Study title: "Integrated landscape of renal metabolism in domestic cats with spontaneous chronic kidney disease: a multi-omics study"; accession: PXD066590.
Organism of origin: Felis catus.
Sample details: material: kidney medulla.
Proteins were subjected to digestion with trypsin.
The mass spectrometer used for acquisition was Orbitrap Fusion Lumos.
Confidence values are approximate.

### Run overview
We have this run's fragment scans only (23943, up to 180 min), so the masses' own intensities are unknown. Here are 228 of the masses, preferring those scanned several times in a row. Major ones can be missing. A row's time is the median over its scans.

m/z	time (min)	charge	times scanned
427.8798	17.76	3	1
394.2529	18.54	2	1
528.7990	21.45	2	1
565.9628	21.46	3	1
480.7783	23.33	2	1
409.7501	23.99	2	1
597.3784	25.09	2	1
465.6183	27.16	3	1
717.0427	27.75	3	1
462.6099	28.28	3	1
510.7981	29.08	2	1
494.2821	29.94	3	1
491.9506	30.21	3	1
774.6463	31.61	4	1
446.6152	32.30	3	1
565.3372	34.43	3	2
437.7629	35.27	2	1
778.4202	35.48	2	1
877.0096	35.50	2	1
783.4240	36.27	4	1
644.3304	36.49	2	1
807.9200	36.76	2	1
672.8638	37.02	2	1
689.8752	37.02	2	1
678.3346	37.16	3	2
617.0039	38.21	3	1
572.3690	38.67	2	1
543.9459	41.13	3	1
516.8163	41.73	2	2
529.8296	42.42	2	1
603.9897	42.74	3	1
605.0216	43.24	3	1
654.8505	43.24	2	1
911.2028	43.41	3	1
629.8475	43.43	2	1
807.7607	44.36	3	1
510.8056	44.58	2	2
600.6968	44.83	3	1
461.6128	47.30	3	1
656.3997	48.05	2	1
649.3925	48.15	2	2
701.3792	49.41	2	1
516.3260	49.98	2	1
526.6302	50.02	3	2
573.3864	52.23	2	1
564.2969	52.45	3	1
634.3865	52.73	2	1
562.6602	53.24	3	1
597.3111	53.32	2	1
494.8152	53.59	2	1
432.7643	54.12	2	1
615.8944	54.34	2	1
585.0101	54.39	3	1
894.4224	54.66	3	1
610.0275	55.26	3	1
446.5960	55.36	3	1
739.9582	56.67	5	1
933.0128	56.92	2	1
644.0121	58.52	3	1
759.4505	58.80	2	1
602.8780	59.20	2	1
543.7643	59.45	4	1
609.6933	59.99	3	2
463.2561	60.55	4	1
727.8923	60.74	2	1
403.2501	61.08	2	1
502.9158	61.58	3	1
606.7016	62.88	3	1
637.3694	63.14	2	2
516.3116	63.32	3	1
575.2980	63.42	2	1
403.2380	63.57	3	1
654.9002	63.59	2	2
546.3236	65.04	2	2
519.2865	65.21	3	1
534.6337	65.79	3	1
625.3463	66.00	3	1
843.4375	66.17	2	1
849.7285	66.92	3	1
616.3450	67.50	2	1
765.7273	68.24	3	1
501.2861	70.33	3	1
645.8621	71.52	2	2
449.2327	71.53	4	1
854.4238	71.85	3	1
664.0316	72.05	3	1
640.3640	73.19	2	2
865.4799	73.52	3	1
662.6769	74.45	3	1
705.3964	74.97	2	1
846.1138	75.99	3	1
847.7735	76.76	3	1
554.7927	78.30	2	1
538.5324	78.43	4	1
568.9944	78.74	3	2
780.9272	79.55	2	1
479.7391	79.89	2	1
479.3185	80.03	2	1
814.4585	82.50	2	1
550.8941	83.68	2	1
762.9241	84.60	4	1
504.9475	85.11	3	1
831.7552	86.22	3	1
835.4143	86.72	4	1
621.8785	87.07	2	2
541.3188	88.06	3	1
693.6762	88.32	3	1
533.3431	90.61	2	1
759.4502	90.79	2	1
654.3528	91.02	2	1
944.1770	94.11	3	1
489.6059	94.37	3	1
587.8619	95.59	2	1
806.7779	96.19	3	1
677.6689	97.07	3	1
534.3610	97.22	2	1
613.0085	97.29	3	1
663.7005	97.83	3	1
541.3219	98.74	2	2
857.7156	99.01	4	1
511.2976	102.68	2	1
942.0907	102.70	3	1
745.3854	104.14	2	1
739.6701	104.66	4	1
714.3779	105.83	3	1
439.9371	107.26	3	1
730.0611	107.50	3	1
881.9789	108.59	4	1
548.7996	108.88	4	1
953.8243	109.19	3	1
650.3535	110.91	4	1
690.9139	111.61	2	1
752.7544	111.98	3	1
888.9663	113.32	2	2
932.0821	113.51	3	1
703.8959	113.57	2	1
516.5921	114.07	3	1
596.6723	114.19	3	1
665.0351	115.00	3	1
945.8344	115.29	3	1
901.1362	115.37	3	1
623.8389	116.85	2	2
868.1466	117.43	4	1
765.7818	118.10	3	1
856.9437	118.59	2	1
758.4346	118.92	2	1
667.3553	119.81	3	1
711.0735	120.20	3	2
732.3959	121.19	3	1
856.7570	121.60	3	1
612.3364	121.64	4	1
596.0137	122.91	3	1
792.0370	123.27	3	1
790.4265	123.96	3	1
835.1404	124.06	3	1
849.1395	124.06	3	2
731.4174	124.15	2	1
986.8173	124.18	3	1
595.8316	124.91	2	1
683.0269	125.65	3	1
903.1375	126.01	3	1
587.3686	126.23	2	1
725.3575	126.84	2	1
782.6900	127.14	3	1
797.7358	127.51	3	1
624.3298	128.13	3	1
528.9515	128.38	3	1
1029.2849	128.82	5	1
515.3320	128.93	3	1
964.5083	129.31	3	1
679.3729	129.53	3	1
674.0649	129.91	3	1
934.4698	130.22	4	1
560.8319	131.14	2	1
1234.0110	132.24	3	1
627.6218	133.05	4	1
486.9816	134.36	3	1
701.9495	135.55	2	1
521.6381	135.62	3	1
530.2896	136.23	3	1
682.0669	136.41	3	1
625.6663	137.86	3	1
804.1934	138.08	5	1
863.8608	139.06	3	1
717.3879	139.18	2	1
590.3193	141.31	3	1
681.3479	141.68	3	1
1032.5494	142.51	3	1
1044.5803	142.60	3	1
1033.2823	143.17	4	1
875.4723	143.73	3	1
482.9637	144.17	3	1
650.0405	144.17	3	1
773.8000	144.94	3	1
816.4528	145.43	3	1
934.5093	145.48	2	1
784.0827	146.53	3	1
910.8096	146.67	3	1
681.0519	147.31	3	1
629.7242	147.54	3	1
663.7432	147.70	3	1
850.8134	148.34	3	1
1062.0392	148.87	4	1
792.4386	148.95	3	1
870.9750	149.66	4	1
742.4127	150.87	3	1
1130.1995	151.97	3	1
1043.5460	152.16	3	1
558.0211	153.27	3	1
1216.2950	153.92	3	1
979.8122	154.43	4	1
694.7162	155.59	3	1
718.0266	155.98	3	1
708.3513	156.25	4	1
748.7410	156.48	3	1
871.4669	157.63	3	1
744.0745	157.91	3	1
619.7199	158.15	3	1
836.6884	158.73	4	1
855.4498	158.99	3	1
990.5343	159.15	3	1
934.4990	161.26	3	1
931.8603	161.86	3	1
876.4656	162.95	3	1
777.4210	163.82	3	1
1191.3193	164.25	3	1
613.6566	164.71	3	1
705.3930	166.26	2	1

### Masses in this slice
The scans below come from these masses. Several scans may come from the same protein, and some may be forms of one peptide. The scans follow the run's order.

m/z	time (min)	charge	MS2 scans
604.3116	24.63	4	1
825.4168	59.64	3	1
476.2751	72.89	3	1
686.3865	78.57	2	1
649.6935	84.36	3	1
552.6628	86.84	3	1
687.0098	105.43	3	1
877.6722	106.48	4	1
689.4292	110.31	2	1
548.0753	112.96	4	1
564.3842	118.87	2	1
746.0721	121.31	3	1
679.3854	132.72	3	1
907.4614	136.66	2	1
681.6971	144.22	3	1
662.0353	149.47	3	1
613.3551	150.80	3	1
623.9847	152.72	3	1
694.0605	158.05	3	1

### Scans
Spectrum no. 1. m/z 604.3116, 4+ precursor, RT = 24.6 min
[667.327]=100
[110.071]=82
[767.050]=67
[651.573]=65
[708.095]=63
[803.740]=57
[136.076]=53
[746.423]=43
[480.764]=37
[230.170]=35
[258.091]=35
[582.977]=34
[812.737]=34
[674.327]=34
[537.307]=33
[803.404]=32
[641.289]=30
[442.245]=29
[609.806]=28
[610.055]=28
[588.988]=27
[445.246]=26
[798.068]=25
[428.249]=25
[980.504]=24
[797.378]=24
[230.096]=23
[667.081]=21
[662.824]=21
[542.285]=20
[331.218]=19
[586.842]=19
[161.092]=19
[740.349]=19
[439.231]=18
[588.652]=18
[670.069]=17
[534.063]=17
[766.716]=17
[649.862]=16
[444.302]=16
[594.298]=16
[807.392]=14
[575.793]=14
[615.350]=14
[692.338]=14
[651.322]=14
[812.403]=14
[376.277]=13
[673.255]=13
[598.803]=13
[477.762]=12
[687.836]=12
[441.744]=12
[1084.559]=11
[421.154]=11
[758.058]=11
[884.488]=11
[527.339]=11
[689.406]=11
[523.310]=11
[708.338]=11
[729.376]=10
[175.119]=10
Matched peaks:
- y1, 175.119
- y3, 439.231
- y5, 641.289
- y6, 740.349
- y7, 797.378
- b6^2, 445.246
- b7^2, 480.764
- b8^2, 537.307
- b9^2, 586.842
- b10^2, 615.350
- b11-18^2, 649.862
- imm(H), 110.071
- imm(Y), 136.076
- tag ion, 230.170
Ranked matches:
1. (+229.16)-GHVTHQALVGSEATGVSDTYR | secure, 99%
Source protein: TLDc domain-containing protein (IFI44, A0ABI7XJS9)

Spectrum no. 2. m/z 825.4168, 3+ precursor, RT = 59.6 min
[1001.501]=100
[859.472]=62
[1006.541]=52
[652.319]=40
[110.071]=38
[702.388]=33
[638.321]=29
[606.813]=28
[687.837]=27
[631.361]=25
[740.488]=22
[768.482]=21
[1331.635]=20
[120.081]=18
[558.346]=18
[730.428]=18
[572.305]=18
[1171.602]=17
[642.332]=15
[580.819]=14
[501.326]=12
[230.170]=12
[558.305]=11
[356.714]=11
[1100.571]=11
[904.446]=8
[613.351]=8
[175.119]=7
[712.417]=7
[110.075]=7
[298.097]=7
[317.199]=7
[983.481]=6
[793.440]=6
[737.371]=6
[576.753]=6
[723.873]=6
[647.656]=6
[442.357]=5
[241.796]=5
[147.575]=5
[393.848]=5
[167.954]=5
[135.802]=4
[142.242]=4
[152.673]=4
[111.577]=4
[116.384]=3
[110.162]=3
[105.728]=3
Matched peaks:
- y1, 175.119
- y6, 702.388
- y8, 904.446
- y9, 1001.501
- y10, 1100.571
- y11, 1171.602
- y12, 1331.635
- b1, 317.199
- b5, 631.361
- b6, 730.428
- b7, 859.472
- b8, 1006.541
- b9^2, 572.305
- b10^2, 652.319
- b11^2, 687.837
- b12^2, 737.371
- y9-18, 983.481
- b5-18, 613.351
- b6-18, 712.417
- internal HC(+57.02), 298.097
- imm(H), 110.071
- imm(F), 120.081
- tag ion, 230.170
Ranked matches:
1. (+229.16)-SVGASVEFHC(+57.02)AVPSDQGTQLR | secure, 99%
Source protein: Heparan sulfate proteoglycan 2 (HSPG2, A0ABI8AJ26)

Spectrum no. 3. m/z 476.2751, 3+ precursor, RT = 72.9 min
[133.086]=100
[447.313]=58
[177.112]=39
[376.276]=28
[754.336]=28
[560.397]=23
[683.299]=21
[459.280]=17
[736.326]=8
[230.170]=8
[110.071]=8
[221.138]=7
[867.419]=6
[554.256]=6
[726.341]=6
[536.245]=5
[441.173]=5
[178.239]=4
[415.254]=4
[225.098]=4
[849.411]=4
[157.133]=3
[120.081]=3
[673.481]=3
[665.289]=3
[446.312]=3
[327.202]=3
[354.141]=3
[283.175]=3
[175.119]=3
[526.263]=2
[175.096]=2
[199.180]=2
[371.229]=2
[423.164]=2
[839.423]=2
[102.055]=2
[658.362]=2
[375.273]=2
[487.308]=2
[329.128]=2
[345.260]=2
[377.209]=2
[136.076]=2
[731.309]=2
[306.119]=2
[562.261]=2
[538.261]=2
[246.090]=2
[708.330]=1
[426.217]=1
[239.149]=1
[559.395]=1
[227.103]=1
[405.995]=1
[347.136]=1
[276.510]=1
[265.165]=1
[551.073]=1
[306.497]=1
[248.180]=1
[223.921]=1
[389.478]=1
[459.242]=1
Matched peaks:
- y1, 376.276
- y2, 447.313
- y3, 560.397
- y4, 673.481
- b2, 225.098
- b3, 354.141
- b4, 441.173
- b5, 554.256
- b6, 683.299
- b7, 754.336
- b8, 867.419
- b4-18, 423.164
- b5-18, 536.245
- b6-18, 665.289
- b7-18, 736.326
- b8-18, 849.411
- a5, 526.263
- a7, 726.341
- a8, 839.423
- imm(E), 102.055
- imm(H), 110.071
- tag ion, 230.170
Ranked matches:
1. HSESLEALLAK(+229.16) | secure, 99%
Source protein: Cytoskeleton associated protein 4 (CKAP4, A0ABI7ZVG0)

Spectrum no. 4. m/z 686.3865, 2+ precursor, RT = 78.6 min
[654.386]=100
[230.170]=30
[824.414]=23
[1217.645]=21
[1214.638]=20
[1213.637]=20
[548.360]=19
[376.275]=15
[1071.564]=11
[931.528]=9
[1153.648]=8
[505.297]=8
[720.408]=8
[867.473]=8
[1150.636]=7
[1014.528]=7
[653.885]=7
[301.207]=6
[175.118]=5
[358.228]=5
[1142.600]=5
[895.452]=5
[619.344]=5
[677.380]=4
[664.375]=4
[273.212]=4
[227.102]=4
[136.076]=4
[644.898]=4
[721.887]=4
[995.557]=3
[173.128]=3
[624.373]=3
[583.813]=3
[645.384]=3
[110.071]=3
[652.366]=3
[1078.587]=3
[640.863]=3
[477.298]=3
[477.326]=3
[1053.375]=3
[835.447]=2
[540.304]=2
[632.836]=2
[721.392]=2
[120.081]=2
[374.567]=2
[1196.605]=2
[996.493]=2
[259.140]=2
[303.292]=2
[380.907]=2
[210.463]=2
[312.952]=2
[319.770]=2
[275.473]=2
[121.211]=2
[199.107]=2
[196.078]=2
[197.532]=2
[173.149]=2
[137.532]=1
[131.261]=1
Matched peaks:
- y1, 376.275
- y2, 477.326
- y3, 548.360
- y5, 720.408
- y6, 867.473
- y8, 1071.564
- b1, 301.207
- b2, 358.228
- b3, 505.297
- b4, 652.366
- b6, 824.414
- b7, 895.452
- b8, 996.493
- y4-18, 645.384
- a1, 273.212
- a3, 477.298
- a4, 624.373
- parent-18^2, 677.380
- imm(F), 120.081
- tag ion, 230.170
Ranked matches:
1. (+229.16)-AGFFGDATK(+229.16) | secure, 99%
Source protein: Heparan sulfate proteoglycan 2 (HSPG2, A0ABI8AJ26)

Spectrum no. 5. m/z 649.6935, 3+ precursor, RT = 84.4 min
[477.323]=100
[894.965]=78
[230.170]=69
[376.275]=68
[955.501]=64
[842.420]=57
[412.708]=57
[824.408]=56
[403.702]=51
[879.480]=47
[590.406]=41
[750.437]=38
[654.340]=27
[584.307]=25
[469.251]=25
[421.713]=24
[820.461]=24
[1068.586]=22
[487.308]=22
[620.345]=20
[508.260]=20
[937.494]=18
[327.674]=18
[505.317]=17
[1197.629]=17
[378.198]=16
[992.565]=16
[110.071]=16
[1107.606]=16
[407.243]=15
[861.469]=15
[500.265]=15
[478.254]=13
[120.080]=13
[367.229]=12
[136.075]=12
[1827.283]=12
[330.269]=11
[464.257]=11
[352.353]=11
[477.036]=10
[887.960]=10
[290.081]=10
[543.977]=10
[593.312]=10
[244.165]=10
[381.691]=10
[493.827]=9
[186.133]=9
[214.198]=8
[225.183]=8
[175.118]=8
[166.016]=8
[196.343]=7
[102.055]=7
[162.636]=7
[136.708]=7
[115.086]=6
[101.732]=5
Matched peaks:
- y1, 376.275
- y2, 477.323
- y3, 590.406
- y4, 750.437
- y5, 879.480
- y6, 992.565
- b1, 367.229
- b4, 654.340
- b4^2, 327.674
- b5^2, 378.198
- b6, 842.420
- b6^2, 421.713
- b7, 955.501
- b7^2, 478.254
- b8, 1068.586
- b9, 1197.629
- y5-18, 861.469
- b6-18, 824.408
- b6-18^2, 412.708
- b7-18, 937.494
- b7-18^2, 469.251
- internal EC(+57.02), 290.081
- imm(E), 102.055
- imm(H), 110.071
- tag ion, 230.170
Ranked matches:
1. (+229.16)-HATDTSLIEC(+57.02)LTK(+229.16) | secure, 99%
Source protein: Ankyrin 2 (ANK2, A0ABI7YAW4)

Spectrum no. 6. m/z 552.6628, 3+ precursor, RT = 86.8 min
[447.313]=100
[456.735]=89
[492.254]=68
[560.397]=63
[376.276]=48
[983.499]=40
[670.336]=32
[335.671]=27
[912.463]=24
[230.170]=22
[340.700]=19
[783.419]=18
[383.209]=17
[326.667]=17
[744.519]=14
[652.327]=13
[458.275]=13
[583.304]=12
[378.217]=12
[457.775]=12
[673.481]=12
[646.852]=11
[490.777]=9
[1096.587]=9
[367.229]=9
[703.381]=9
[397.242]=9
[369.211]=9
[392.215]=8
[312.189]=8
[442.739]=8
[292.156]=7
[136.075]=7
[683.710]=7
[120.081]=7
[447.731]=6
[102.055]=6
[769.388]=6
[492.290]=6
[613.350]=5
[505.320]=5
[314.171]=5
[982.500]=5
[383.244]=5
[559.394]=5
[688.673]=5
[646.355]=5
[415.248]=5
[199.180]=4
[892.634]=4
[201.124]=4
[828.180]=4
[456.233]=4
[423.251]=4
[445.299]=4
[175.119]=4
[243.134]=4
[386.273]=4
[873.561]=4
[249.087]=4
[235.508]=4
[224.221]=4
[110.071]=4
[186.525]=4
Relative to scan 3, this peptide measures about 229.16 Da heavier. Shared peaks include scan 3's y1, y2, y3 and y4. Moved by the same mass: that scan's b3 to 583.304, b4 to 670.336, b5 to 783.419, b6 to 912.463, b7 to 983.499.
Matched peaks:
- y1, 376.276
- y2, 447.313
- y3, 560.397
- y4, 673.481
- y5, 744.519
- y6, 873.561
- b1, 367.229
- b3, 583.304
- b3^2, 292.156
- b4, 670.336
- b4^2, 335.671
- b5, 783.419
- b5^2, 392.215
- b6, 912.463
- b6^2, 456.735
- b7, 983.499
- b7^2, 492.254
- b8, 1096.587
- b4-18, 652.327
- b4-18^2, 326.667
- b5-18^2, 383.209
- b6-18^2, 447.731
- internal SL, 201.124
- internal LE, 243.134
- internal LEA, 314.171
- imm(E), 102.055
- imm(H), 110.071
- tag ion, 230.170
Ranked matches:
1. (+229.16)-HSESLEALLAK(+229.16) | secure, 99%
Source protein: Cytoskeleton associated protein 4 (CKAP4, A0ABI7ZVG0)

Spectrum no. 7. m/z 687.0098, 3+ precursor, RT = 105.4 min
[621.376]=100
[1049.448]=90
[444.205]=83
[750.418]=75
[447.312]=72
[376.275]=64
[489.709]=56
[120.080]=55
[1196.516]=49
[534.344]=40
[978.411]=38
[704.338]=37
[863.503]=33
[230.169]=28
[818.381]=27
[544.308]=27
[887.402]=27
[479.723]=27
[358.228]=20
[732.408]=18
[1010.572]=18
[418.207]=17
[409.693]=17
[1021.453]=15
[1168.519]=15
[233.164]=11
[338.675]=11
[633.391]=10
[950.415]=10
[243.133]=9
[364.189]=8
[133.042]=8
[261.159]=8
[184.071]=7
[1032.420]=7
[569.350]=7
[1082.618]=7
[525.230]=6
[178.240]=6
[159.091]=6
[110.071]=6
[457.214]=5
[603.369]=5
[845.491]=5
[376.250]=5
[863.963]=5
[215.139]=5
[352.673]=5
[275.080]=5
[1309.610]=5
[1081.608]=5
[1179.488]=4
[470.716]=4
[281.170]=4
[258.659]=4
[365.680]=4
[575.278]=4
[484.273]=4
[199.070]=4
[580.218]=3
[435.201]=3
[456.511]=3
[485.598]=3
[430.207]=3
Matched peaks:
- y1, 376.275
- y2, 447.312
- y3, 534.344
- y4, 621.376
- y5, 750.418
- y6, 863.503
- y7, 1010.572
- y8, 1081.608
- b1, 358.228
- b2, 544.308
- b3, 704.338
- b4, 818.381
- b5, 978.411
- b6, 1049.448
- b7, 1196.516
- b8, 1309.610
- y4-18, 603.369
- y5-18, 732.408
- y6-18, 845.491
- b6-17, 1032.420
- b7-17, 1179.488
- a5, 950.415
- a6, 1021.453
- a7, 1168.519
- internal LE-28, 215.139
- internal FL-28, 233.164
- internal LE, 243.133
- internal FL, 261.159
- internal C(+57.02)N, 275.080
- imm(F), 120.080
- imm(C(cam)), 133.042
- imm(W), 159.091
- tag ion, 230.169
Ranked matches:
1. (+229.16)-QWC(+57.02)NC(+57.02)AFLESSAK(+229.16) | secure, 99%
Source protein: a variant or close relative of small monomeric GTPase (RAP1B, A0ABI7WVY0)

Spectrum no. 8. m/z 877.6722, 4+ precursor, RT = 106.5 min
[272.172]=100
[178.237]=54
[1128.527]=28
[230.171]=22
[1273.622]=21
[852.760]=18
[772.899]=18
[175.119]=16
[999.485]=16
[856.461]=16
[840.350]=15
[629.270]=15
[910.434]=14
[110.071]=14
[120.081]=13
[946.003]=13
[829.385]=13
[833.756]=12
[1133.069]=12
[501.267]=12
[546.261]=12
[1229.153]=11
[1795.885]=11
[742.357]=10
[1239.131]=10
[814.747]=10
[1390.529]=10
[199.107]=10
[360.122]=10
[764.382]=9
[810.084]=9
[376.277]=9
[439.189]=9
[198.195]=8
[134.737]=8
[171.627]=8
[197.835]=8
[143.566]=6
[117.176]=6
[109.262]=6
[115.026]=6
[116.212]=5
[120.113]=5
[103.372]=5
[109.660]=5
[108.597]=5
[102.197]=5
Matched peaks:
- y1, 175.119
- y2, 272.172
- y11^2, 772.899
- b5, 629.270
- b6, 742.357
- b7, 829.385
- b9, 999.485
- b10, 1128.527
- b14^2, 764.382
- b8-18, 910.434
- imm(H), 110.071
- imm(F), 120.081
- tag ion, 230.171
Ranked matches:
1. AYHEQLSVAEITNAC(+57.02)FEPANQMVK(+229.16)C(+57.02)DPR | probable, 90%
Source protein: Tubulin alpha chain (TUBA1B, A0ABI7ZID7)

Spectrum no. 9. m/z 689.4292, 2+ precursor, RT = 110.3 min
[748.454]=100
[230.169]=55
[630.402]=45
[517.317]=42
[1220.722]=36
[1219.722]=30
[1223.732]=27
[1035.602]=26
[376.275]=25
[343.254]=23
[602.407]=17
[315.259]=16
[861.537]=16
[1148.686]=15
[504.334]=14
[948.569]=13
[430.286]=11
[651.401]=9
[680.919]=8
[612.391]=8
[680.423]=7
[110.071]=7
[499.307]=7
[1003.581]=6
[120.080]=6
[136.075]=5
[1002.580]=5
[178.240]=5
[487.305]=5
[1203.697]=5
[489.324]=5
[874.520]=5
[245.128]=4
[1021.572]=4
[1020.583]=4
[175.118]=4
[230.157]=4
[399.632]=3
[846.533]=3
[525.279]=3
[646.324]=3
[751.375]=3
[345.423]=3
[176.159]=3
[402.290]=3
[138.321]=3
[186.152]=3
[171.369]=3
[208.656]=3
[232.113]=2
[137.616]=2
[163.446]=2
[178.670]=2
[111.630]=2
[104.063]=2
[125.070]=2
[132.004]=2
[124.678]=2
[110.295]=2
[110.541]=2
Matched peaks:
- y1, 376.275
- y2, 504.334
- y3, 651.401
- y4, 748.454
- y5, 861.537
- y6, 948.569
- y7, 1035.602
- b1, 343.254
- b2, 430.286
- b3, 517.317
- b4, 630.402
- b6, 874.520
- b7, 1002.580
- y2-17, 487.305
- b3-18, 499.307
- b4-18, 612.391
- a1, 315.259
- a2, 402.290
- a3, 489.324
- a4, 602.407
- a6, 846.533
- parent-18^2, 680.423
- parent-17^2, 680.919
- internal PF, 245.128
- imm(F), 120.080
- tag ion, 230.169
- b7 13C, 1003.581
Ranked matches:
1. (+229.16)-LSSLPFQK(+229.16) | secure, 99%
Source protein: NTF2-related export protein (NUTF2, A0ABI7W8F0)

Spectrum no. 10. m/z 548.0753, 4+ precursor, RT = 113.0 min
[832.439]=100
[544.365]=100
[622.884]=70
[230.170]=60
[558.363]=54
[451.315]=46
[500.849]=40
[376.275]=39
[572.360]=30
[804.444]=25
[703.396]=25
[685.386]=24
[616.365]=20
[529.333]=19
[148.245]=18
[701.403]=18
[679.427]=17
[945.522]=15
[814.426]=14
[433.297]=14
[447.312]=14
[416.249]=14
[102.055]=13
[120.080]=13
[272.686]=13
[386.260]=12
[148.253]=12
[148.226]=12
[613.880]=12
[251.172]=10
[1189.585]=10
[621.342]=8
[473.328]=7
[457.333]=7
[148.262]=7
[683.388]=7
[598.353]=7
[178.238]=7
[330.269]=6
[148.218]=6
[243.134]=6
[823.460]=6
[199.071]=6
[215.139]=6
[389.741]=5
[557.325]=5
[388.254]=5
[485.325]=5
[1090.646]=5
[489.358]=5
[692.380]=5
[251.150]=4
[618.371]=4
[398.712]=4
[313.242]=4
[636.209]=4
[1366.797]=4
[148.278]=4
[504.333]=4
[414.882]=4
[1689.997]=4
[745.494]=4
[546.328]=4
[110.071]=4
Matched peaks:
- y1, 376.275
- y2, 447.312
- y3, 544.365
- y3^2, 272.686
- y4^2, 451.315
- y5^2, 500.849
- y6^2, 558.363
- y7^2, 622.884
- y8^2, 679.427
- b1, 416.249
- b2, 529.333
- b3, 616.365
- b4, 703.396
- b5, 832.439
- b6, 945.522
- b8, 1189.585
- b10^2, 823.460
- y7-18^2, 613.880
- b3-18, 598.353
- b4-18, 685.386
- b5-18, 814.426
- a1, 388.254
- a5, 804.444
- internal EI-28, 215.139
- internal EI, 243.134
- internal VK(+229.16), 457.333
- internal DVK(+229.16), 572.360
- internal EDVK(+229.16), 701.403
- imm(E), 102.055
- tag ion, 230.170
Ranked matches:
1. (+229.16)-WLSSEIEDVK(+229.16)PAK(+229.16) | secure, 99%
Source protein: NADH dehydrogenase [ubiquinone] 1 alpha subcomplex subunit 9, mitochondrial (NDUFA9, A0ABI7ZGA4)

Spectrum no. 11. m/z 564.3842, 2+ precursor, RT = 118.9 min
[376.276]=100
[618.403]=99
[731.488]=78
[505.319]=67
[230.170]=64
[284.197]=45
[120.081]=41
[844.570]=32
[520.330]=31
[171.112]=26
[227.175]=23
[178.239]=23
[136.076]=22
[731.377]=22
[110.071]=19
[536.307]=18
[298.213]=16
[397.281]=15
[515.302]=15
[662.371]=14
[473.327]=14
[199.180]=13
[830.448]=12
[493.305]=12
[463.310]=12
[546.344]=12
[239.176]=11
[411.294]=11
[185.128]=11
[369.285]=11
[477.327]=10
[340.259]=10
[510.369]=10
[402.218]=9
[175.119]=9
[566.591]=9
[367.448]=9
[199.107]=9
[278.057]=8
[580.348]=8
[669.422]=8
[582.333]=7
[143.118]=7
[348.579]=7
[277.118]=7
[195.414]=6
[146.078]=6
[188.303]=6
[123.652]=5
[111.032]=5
Matched peaks:
- y1, 376.276
- y2, 505.319
- y3, 618.403
- y4, 731.488
- y5, 844.570
- b2, 171.112
- b3, 284.197
- b4, 397.281
- b5, 510.369
- a2, 143.118
- a4, 369.285
- internal AL, 185.128
- internal LL-28, 199.180
- internal LL, 227.175
- internal ALL, 298.213
- internal LLL, 340.259
- internal ALLL, 411.294
- tag ion, 230.170
Ranked matches:
1. VALLLLEK(+229.16) | secure, 99%
Source protein: Ankyrin 2 (ANK2, A0ABI7YAW4)

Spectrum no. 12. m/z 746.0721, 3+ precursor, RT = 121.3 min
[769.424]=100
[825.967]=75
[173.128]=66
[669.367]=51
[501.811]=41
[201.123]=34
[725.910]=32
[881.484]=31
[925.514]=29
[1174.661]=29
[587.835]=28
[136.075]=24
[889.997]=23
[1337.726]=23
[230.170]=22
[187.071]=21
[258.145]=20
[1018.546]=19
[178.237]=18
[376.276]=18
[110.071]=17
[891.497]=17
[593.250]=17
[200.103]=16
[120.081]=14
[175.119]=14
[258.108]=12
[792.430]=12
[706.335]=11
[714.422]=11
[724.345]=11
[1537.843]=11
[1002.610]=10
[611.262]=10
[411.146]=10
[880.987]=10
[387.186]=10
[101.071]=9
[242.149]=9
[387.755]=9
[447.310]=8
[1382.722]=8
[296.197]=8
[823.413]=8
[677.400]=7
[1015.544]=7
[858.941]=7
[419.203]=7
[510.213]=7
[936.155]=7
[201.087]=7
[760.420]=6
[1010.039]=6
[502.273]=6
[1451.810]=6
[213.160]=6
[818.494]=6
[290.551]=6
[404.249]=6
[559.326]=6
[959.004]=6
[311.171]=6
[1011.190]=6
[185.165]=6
Matched peaks:
- y1, 175.119
- y4^2, 387.755
- y6, 1002.610
- y6^2, 501.811
- y7^2, 559.326
- y8, 1174.661
- y8^2, 587.835
- y9, 1337.726
- y9^2, 669.367
- y10^2, 725.910
- y11, 1537.843
- y11^2, 769.424
- y12^2, 825.967
- y13^2, 889.997
- y14^2, 925.514
- y16^2, 1018.546
- b2, 201.123
- b3, 258.145
- b4, 387.186
- y11-18^2, 760.420
- y13-18^2, 880.987
- y16-17^2, 1010.039
- a2, 173.128
- internal GE, 187.071
- internal AQ, 200.103
- internal EA, 201.087
- internal QL, 242.149
- internal GEA, 258.108
- imm(Q), 101.071
- imm(Y), 136.075
- tag ion, 230.170
Ranked matches:
1. SLGEAQLSLYGDVEELK(+229.16)R | secure, 99%
Source protein: Cytoskeleton associated protein 4 (CKAP4, A0ABI7ZVG0)

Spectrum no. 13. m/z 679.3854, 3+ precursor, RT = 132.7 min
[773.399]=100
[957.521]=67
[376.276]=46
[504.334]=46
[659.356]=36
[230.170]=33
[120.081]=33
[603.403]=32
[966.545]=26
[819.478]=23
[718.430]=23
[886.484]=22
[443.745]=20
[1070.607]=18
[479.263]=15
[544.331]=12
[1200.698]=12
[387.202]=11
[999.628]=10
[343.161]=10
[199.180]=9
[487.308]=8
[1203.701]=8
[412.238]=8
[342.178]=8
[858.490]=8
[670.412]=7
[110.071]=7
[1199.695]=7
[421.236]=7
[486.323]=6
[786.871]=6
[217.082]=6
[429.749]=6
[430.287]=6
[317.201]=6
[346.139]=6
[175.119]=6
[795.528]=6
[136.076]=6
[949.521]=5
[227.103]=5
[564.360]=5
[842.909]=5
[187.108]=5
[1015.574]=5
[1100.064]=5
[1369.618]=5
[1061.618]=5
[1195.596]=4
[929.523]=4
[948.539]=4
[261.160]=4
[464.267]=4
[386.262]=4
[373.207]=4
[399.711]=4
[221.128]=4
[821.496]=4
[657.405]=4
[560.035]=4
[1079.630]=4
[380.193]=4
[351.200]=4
Matched peaks:
- y1, 376.276
- y2, 504.334
- y3, 603.403
- y4, 718.430
- y5, 819.478
- y6, 966.545
- y7, 1079.630
- b1, 317.201
- b2, 430.287
- b3, 544.331
- b4, 659.356
- b5, 773.399
- b6, 886.484
- b7, 957.521
- b8, 1070.607
- y2-18, 486.323
- y2-17, 487.308
- y6-18, 948.539
- y6-17, 949.521
- y7-18, 1061.618
- a6, 858.490
- a7, 929.523
- internal TD, 217.082
- internal IF, 261.160
- internal IND, 343.161
- imm(F), 120.081
- tag ion, 230.170
Ranked matches:
1. (+229.16)-SINDNIAIFTDVQK(+229.16) | secure, 99%
Source protein: Cytoskeleton associated protein 4 (CKAP4, A0ABI7ZVG0)

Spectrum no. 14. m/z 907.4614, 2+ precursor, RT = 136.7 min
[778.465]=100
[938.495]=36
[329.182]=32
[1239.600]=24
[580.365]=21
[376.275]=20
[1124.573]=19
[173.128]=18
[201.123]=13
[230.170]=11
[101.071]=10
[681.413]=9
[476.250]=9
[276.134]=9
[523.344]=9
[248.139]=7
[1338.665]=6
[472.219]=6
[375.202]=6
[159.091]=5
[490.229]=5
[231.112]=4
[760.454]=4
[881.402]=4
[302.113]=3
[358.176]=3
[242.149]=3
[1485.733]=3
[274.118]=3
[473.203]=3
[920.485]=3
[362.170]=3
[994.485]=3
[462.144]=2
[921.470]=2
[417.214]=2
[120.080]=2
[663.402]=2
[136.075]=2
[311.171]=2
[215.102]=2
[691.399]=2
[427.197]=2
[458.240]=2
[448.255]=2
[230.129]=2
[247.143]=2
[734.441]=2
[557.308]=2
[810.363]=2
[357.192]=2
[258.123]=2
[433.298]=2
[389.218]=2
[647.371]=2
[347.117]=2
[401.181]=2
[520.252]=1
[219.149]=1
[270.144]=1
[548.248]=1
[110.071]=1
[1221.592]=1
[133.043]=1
Matched peaks:
- y1, 376.275
- y2, 523.344
- y3, 580.365
- y4, 681.413
- y5, 778.465
- y6, 938.495
- y7, 1124.573
- y8, 1239.600
- y9, 1338.665
- y10, 1485.733
- b2, 201.123
- b3, 329.182
- b4, 476.250
- y4-18, 663.402
- y5-18, 760.454
- y6-18, 920.485
- y6-17, 921.470
- y8-18, 1221.592
- b3-18, 311.171
- b4-18, 458.240
- b5-18, 557.308
- a2, 173.128
- a4, 448.255
- internal VD, 215.102
- internal FV-28, 219.149
- internal IQ, 242.149
- internal FV, 247.143
- internal QF-28, 248.139
- internal DW-28, 274.118
- internal QF, 276.134
- internal DW, 302.113
- internal WC(+57.02), 347.117
- internal FVD, 362.170
- internal QFV, 375.202
- internal IQF, 389.218
- internal VDW, 401.181
- internal DWC(+57.02), 462.144
- internal QFVD, 490.229
- internal FVDW, 548.248
- imm(Q), 101.071
- imm(F), 120.080
- imm(C(cam)), 133.043
- imm(W), 159.091
- tag ion, 230.170
Ranked matches:
1. SIQFVDWC(+57.02)PTGFK(+229.16) | secure, 99%
Source protein: Tubulin alpha chain (TUBA1B, A0ABI7ZID7)

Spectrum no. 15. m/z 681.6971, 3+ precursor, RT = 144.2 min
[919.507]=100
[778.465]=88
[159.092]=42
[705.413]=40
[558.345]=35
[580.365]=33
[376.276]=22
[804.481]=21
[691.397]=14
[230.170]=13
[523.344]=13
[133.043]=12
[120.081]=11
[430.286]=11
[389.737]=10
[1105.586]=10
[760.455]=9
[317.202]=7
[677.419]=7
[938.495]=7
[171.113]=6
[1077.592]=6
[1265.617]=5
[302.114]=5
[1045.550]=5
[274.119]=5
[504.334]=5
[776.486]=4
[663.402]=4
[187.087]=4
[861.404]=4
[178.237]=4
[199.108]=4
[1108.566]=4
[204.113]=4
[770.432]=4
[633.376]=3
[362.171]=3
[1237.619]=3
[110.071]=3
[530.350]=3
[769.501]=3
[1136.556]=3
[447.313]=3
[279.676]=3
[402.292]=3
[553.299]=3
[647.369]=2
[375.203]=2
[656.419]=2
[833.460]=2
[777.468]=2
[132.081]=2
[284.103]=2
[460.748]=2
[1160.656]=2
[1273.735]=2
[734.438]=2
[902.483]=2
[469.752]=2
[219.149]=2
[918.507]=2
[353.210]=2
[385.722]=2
Relative to scan 14, this peptide measures about 229.16 Da heavier. Recurring here: scan 14's y1, y2, y3, y5 and y6. Shifted by that mass: that scan's b2 to 430.286, b3 to 558.345, b4 to 705.413.
Matched peaks:
- y1, 376.276
- y2, 523.344
- y3, 580.365
- y5, 778.465
- y5^2, 389.737
- y6, 938.495
- y6^2, 469.752
- b1, 317.202
- b2, 430.286
- b3, 558.345
- b4, 705.413
- b5, 804.481
- b6, 919.507
- b7, 1105.586
- b8, 1265.617
- y4-18, 663.402
- y5-18, 760.455
- y6-18^2, 460.748
- b6-17, 902.483
- a2, 402.292
- a3, 530.350
- a4, 677.419
- a5, 776.486
- a7, 1077.592
- a8, 1237.619
- internal PT-28, 171.113
- internal PT, 199.108
- internal DW-28, 274.119
- internal DW, 302.114
- internal FVD, 362.171
- internal QFV, 375.203
- imm(F), 120.081
- imm(C(cam)), 133.043
- imm(W), 159.092
- tag ion, 230.170
Ranked matches:
1. (+229.16)-SIQFVDWC(+57.02)PTGFK(+229.16) | secure, 99%
Source protein: Tubulin alpha chain (TUBA1B, A0ABI7ZID7)

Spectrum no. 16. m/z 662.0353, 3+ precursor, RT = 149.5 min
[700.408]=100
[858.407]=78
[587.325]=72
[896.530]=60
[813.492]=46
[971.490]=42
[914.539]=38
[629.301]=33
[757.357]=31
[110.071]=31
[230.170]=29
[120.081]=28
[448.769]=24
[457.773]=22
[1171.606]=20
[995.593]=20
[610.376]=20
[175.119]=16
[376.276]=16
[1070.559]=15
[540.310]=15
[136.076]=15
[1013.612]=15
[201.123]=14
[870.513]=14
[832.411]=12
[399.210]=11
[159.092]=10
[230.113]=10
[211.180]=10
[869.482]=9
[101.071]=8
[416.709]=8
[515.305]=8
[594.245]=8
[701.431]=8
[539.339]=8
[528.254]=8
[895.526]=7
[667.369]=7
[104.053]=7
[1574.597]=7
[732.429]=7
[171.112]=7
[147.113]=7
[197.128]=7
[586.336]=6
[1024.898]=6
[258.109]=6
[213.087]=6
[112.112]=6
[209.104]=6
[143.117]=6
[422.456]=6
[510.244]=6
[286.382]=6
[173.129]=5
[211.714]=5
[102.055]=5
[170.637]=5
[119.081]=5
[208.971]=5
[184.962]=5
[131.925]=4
Matched peaks:
- y1, 175.119
- y3, 399.210
- y4, 528.254
- y5, 629.301
- y6, 757.357
- y7, 858.407
- y8, 971.490
- y9, 1070.559
- y10, 1171.606
- b3, 587.325
- b4, 700.408
- b5, 813.492
- b6, 914.539
- b7, 1013.612
- y4-18, 510.244
- b6-18, 896.530
- b7-18, 995.593
- internal TV-28, 173.129
- internal TV, 201.123
- internal TQ, 230.113
- imm(Q), 101.071
- imm(E), 102.055
- imm(H), 110.071
- tag ion, 230.170
Ranked matches:
1. (+229.16)-LEDLITVITQTESHR | secure, 99%
Source protein: V-type proton ATPase subunit a (ATP6V0A4, A0ABI7WKZ2)

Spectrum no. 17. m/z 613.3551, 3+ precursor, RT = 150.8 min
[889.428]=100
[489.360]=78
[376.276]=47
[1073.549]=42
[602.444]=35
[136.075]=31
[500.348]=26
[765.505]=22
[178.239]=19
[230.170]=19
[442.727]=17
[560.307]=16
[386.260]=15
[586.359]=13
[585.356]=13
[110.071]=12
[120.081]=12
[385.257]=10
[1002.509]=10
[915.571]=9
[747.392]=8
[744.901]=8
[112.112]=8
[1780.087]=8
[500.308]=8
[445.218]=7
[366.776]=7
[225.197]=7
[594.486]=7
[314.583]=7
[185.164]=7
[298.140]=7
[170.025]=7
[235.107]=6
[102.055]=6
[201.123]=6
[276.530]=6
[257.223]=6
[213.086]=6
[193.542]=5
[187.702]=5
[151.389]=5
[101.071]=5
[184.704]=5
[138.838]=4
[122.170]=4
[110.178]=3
Matched peaks:
- y1, 376.276
- y2, 489.360
- y3, 602.444
- y4, 765.505
- b3, 560.307
- b6, 889.428
- b7, 1002.509
- b8, 1073.549
- internal AY, 235.107
- imm(Y), 136.075
- tag ion, 230.170
Ranked matches:
1. (+229.16)-GLC(+57.02)VDDIAYILK(+229.16) | secure, 99%
Source protein: TLDc domain-containing protein (IFI44, A0ABI7XJS9)

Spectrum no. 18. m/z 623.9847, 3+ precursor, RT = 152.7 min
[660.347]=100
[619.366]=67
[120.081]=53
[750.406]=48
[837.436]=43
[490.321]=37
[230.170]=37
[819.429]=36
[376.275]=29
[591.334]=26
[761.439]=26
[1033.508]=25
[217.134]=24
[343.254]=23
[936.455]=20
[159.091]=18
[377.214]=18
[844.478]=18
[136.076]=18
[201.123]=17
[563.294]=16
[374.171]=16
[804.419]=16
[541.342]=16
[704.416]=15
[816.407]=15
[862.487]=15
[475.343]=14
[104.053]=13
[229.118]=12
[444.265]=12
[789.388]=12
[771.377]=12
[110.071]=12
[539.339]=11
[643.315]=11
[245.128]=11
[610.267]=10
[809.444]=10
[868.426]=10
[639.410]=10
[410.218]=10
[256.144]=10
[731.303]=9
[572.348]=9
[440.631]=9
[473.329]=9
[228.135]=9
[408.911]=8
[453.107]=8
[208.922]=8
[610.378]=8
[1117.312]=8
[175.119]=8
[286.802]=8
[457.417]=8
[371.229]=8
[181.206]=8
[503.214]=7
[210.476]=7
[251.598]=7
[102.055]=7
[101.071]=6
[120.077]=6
Matched peaks:
- y1, 175.119
- y3, 377.214
- y4, 563.294
- y5, 660.347
- y6, 789.388
- y7, 936.455
- y8, 1033.508
- b1, 343.254
- b2, 490.321
- b3, 619.366
- b4, 750.406
- b5, 837.436
- y5-17, 643.315
- y6-18, 771.377
- b5-18, 819.429
- a5, 809.444
- internal PF-28, 217.134
- internal PF, 245.128
- internal PFE, 374.171
- imm(E), 102.055
- imm(M), 104.053
- imm(F), 120.081
- imm(W), 159.091
- tag ion, 230.170
Ranked matches:
1. (+229.16)-LFEMSPFEPWTTR | secure, 99%
Source protein: NADH dehydrogenase [ubiquinone] 1 alpha subcomplex subunit 9, mitochondrial (NDUFA9, A0ABI7ZGA4)

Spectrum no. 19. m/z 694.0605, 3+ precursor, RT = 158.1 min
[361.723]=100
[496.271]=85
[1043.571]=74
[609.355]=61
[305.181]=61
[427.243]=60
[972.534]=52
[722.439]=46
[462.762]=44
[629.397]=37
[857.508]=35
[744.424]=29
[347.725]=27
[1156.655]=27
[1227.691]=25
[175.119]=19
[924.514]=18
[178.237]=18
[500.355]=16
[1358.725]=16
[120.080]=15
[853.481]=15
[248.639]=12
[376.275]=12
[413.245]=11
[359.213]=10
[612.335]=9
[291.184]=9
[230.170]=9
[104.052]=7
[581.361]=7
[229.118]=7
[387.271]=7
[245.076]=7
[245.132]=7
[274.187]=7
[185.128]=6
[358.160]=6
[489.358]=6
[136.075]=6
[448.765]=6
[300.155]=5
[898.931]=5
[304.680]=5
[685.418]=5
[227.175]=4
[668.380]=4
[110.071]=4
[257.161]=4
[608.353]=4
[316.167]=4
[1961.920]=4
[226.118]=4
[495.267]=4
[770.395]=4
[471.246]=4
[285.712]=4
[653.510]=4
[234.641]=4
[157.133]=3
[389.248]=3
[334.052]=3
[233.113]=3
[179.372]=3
Matched peaks:
- y1, 175.119
- y2, 274.187
- y3, 387.271
- y4, 500.355
- y5, 629.397
- y6, 744.424
- y7, 857.508
- y8, 972.534
- y9, 1043.571
- y10, 1156.655
- y11, 1227.691
- y12, 1358.725
- b1, 359.213
- b2, 496.271
- b2^2, 248.639
- b3, 609.355
- b3^2, 305.181
- b4, 722.439
- b4^2, 361.723
- b5, 853.481
- b5^2, 427.243
- b6, 924.514
- b6^2, 462.762
- b9^2, 612.335
- y2-17, 257.161
- a3, 581.361
- internal AL-28, 157.133
- internal AL, 185.128
- internal LL, 227.175
- internal DL, 229.118
- internal DE, 245.076
- internal LM, 245.132
- internal LAD, 300.155
- internal LMA, 316.167
- internal LDE, 358.160
- internal LDEL, 471.246
- imm(M), 104.052
- imm(H), 110.071
- tag ion, 230.170
Ranked matches:
1. (+229.16)-EHLLMALADLDELLVR | secure, 99%
Source protein: Heparan sulfate proteoglycan 2 (HSPG2, A0ABI8AJ26)

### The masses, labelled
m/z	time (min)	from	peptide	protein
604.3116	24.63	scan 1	(+229.16)-GHVTHQALVGSEATGVSDTYR	IFI44
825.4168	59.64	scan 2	(+229.16)-SVGASVEFHC(+57.02)AVPSDQGTQLR	HSPG2
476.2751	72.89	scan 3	HSESLEALLAK(+229.16)	CKAP4
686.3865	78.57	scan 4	(+229.16)-AGFFGDATK(+229.16)	HSPG2
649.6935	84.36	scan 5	(+229.16)-HATDTSLIEC(+57.02)LTK(+229.16)	ANK2
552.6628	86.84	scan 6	(+229.16)-HSESLEALLAK(+229.16)	CKAP4
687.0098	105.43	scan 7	(+229.16)-QWC(+57.02)NC(+57.02)AFLESSAK(+229.16)	a variant or close relative of RAP1B
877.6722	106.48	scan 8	AYHEQLSVAEITNAC(+57.02)FEPANQMVK(+229.16)C(+57.02)DPR	TUBA1B
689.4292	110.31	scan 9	(+229.16)-LSSLPFQK(+229.16)	NUTF2
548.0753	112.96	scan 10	(+229.16)-WLSSEIEDVK(+229.16)PAK(+229.16)	NDUFA9
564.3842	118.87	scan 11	VALLLLEK(+229.16)	ANK2
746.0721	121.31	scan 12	SLGEAQLSLYGDVEELK(+229.16)R	CKAP4
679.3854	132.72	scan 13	(+229.16)-SINDNIAIFTDVQK(+229.16)	CKAP4
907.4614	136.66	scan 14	SIQFVDWC(+57.02)PTGFK(+229.16)	TUBA1B
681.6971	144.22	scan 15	(+229.16)-SIQFVDWC(+57.02)PTGFK(+229.16)	TUBA1B
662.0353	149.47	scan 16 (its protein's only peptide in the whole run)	(+229.16)-LEDLITVITQTESHR	ATP6V0A4 (rests on one peptide)
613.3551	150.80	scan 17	(+229.16)-GLC(+57.02)VDDIAYILK(+229.16)	IFI44
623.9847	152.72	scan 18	(+229.16)-LFEMSPFEPWTTR	NDUFA9
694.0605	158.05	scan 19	(+229.16)-EHLLMALADLDELLVR	HSPG2

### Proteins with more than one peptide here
- Scans 1 and 17: 2 peptides of TLDc domain-containing protein (IFI44, A0ABI7XJS9). These scans cover residues 211-231 and 260-271 of its 433 residues.
- Scans 2, 4 and 19: 3 peptides of Heparan sulfate proteoglycan 2 (HSPG2, A0ABI8AJ26). These scans cover residues 792-800, 1474-1489 and 3417-3437 of its 4402 residues.
- Scans 3, 6, 12 and 13: 3 peptides of Cytoskeleton associated protein 4 (CKAP4, A0ABI7ZVG0). These scans cover residues 232-245, 414-424 and 458-475 of its 586 residues.
- Scans 5 and 11: 2 peptides of Ankyrin 2 (ANK2, A0ABI7YAW4). These scans cover residues 626-633 and 3606-3618 of its 4114 residues.
- Scans 8, 14 and 15: 2 peptides of Tubulin alpha chain (TUBA1B, A0ABI7ZID7). These scans cover residues 286-313 and 345-357 of its 456 residues.
- Scans 10 and 18: 2 peptides of NADH dehydrogenase [ubiquinone] 1 alpha subcomplex subunit 9, mitochondrial (NDUFA9, A0ABI7ZGA4). These scans cover residues 310-322 and 367-379 of its 383 residues.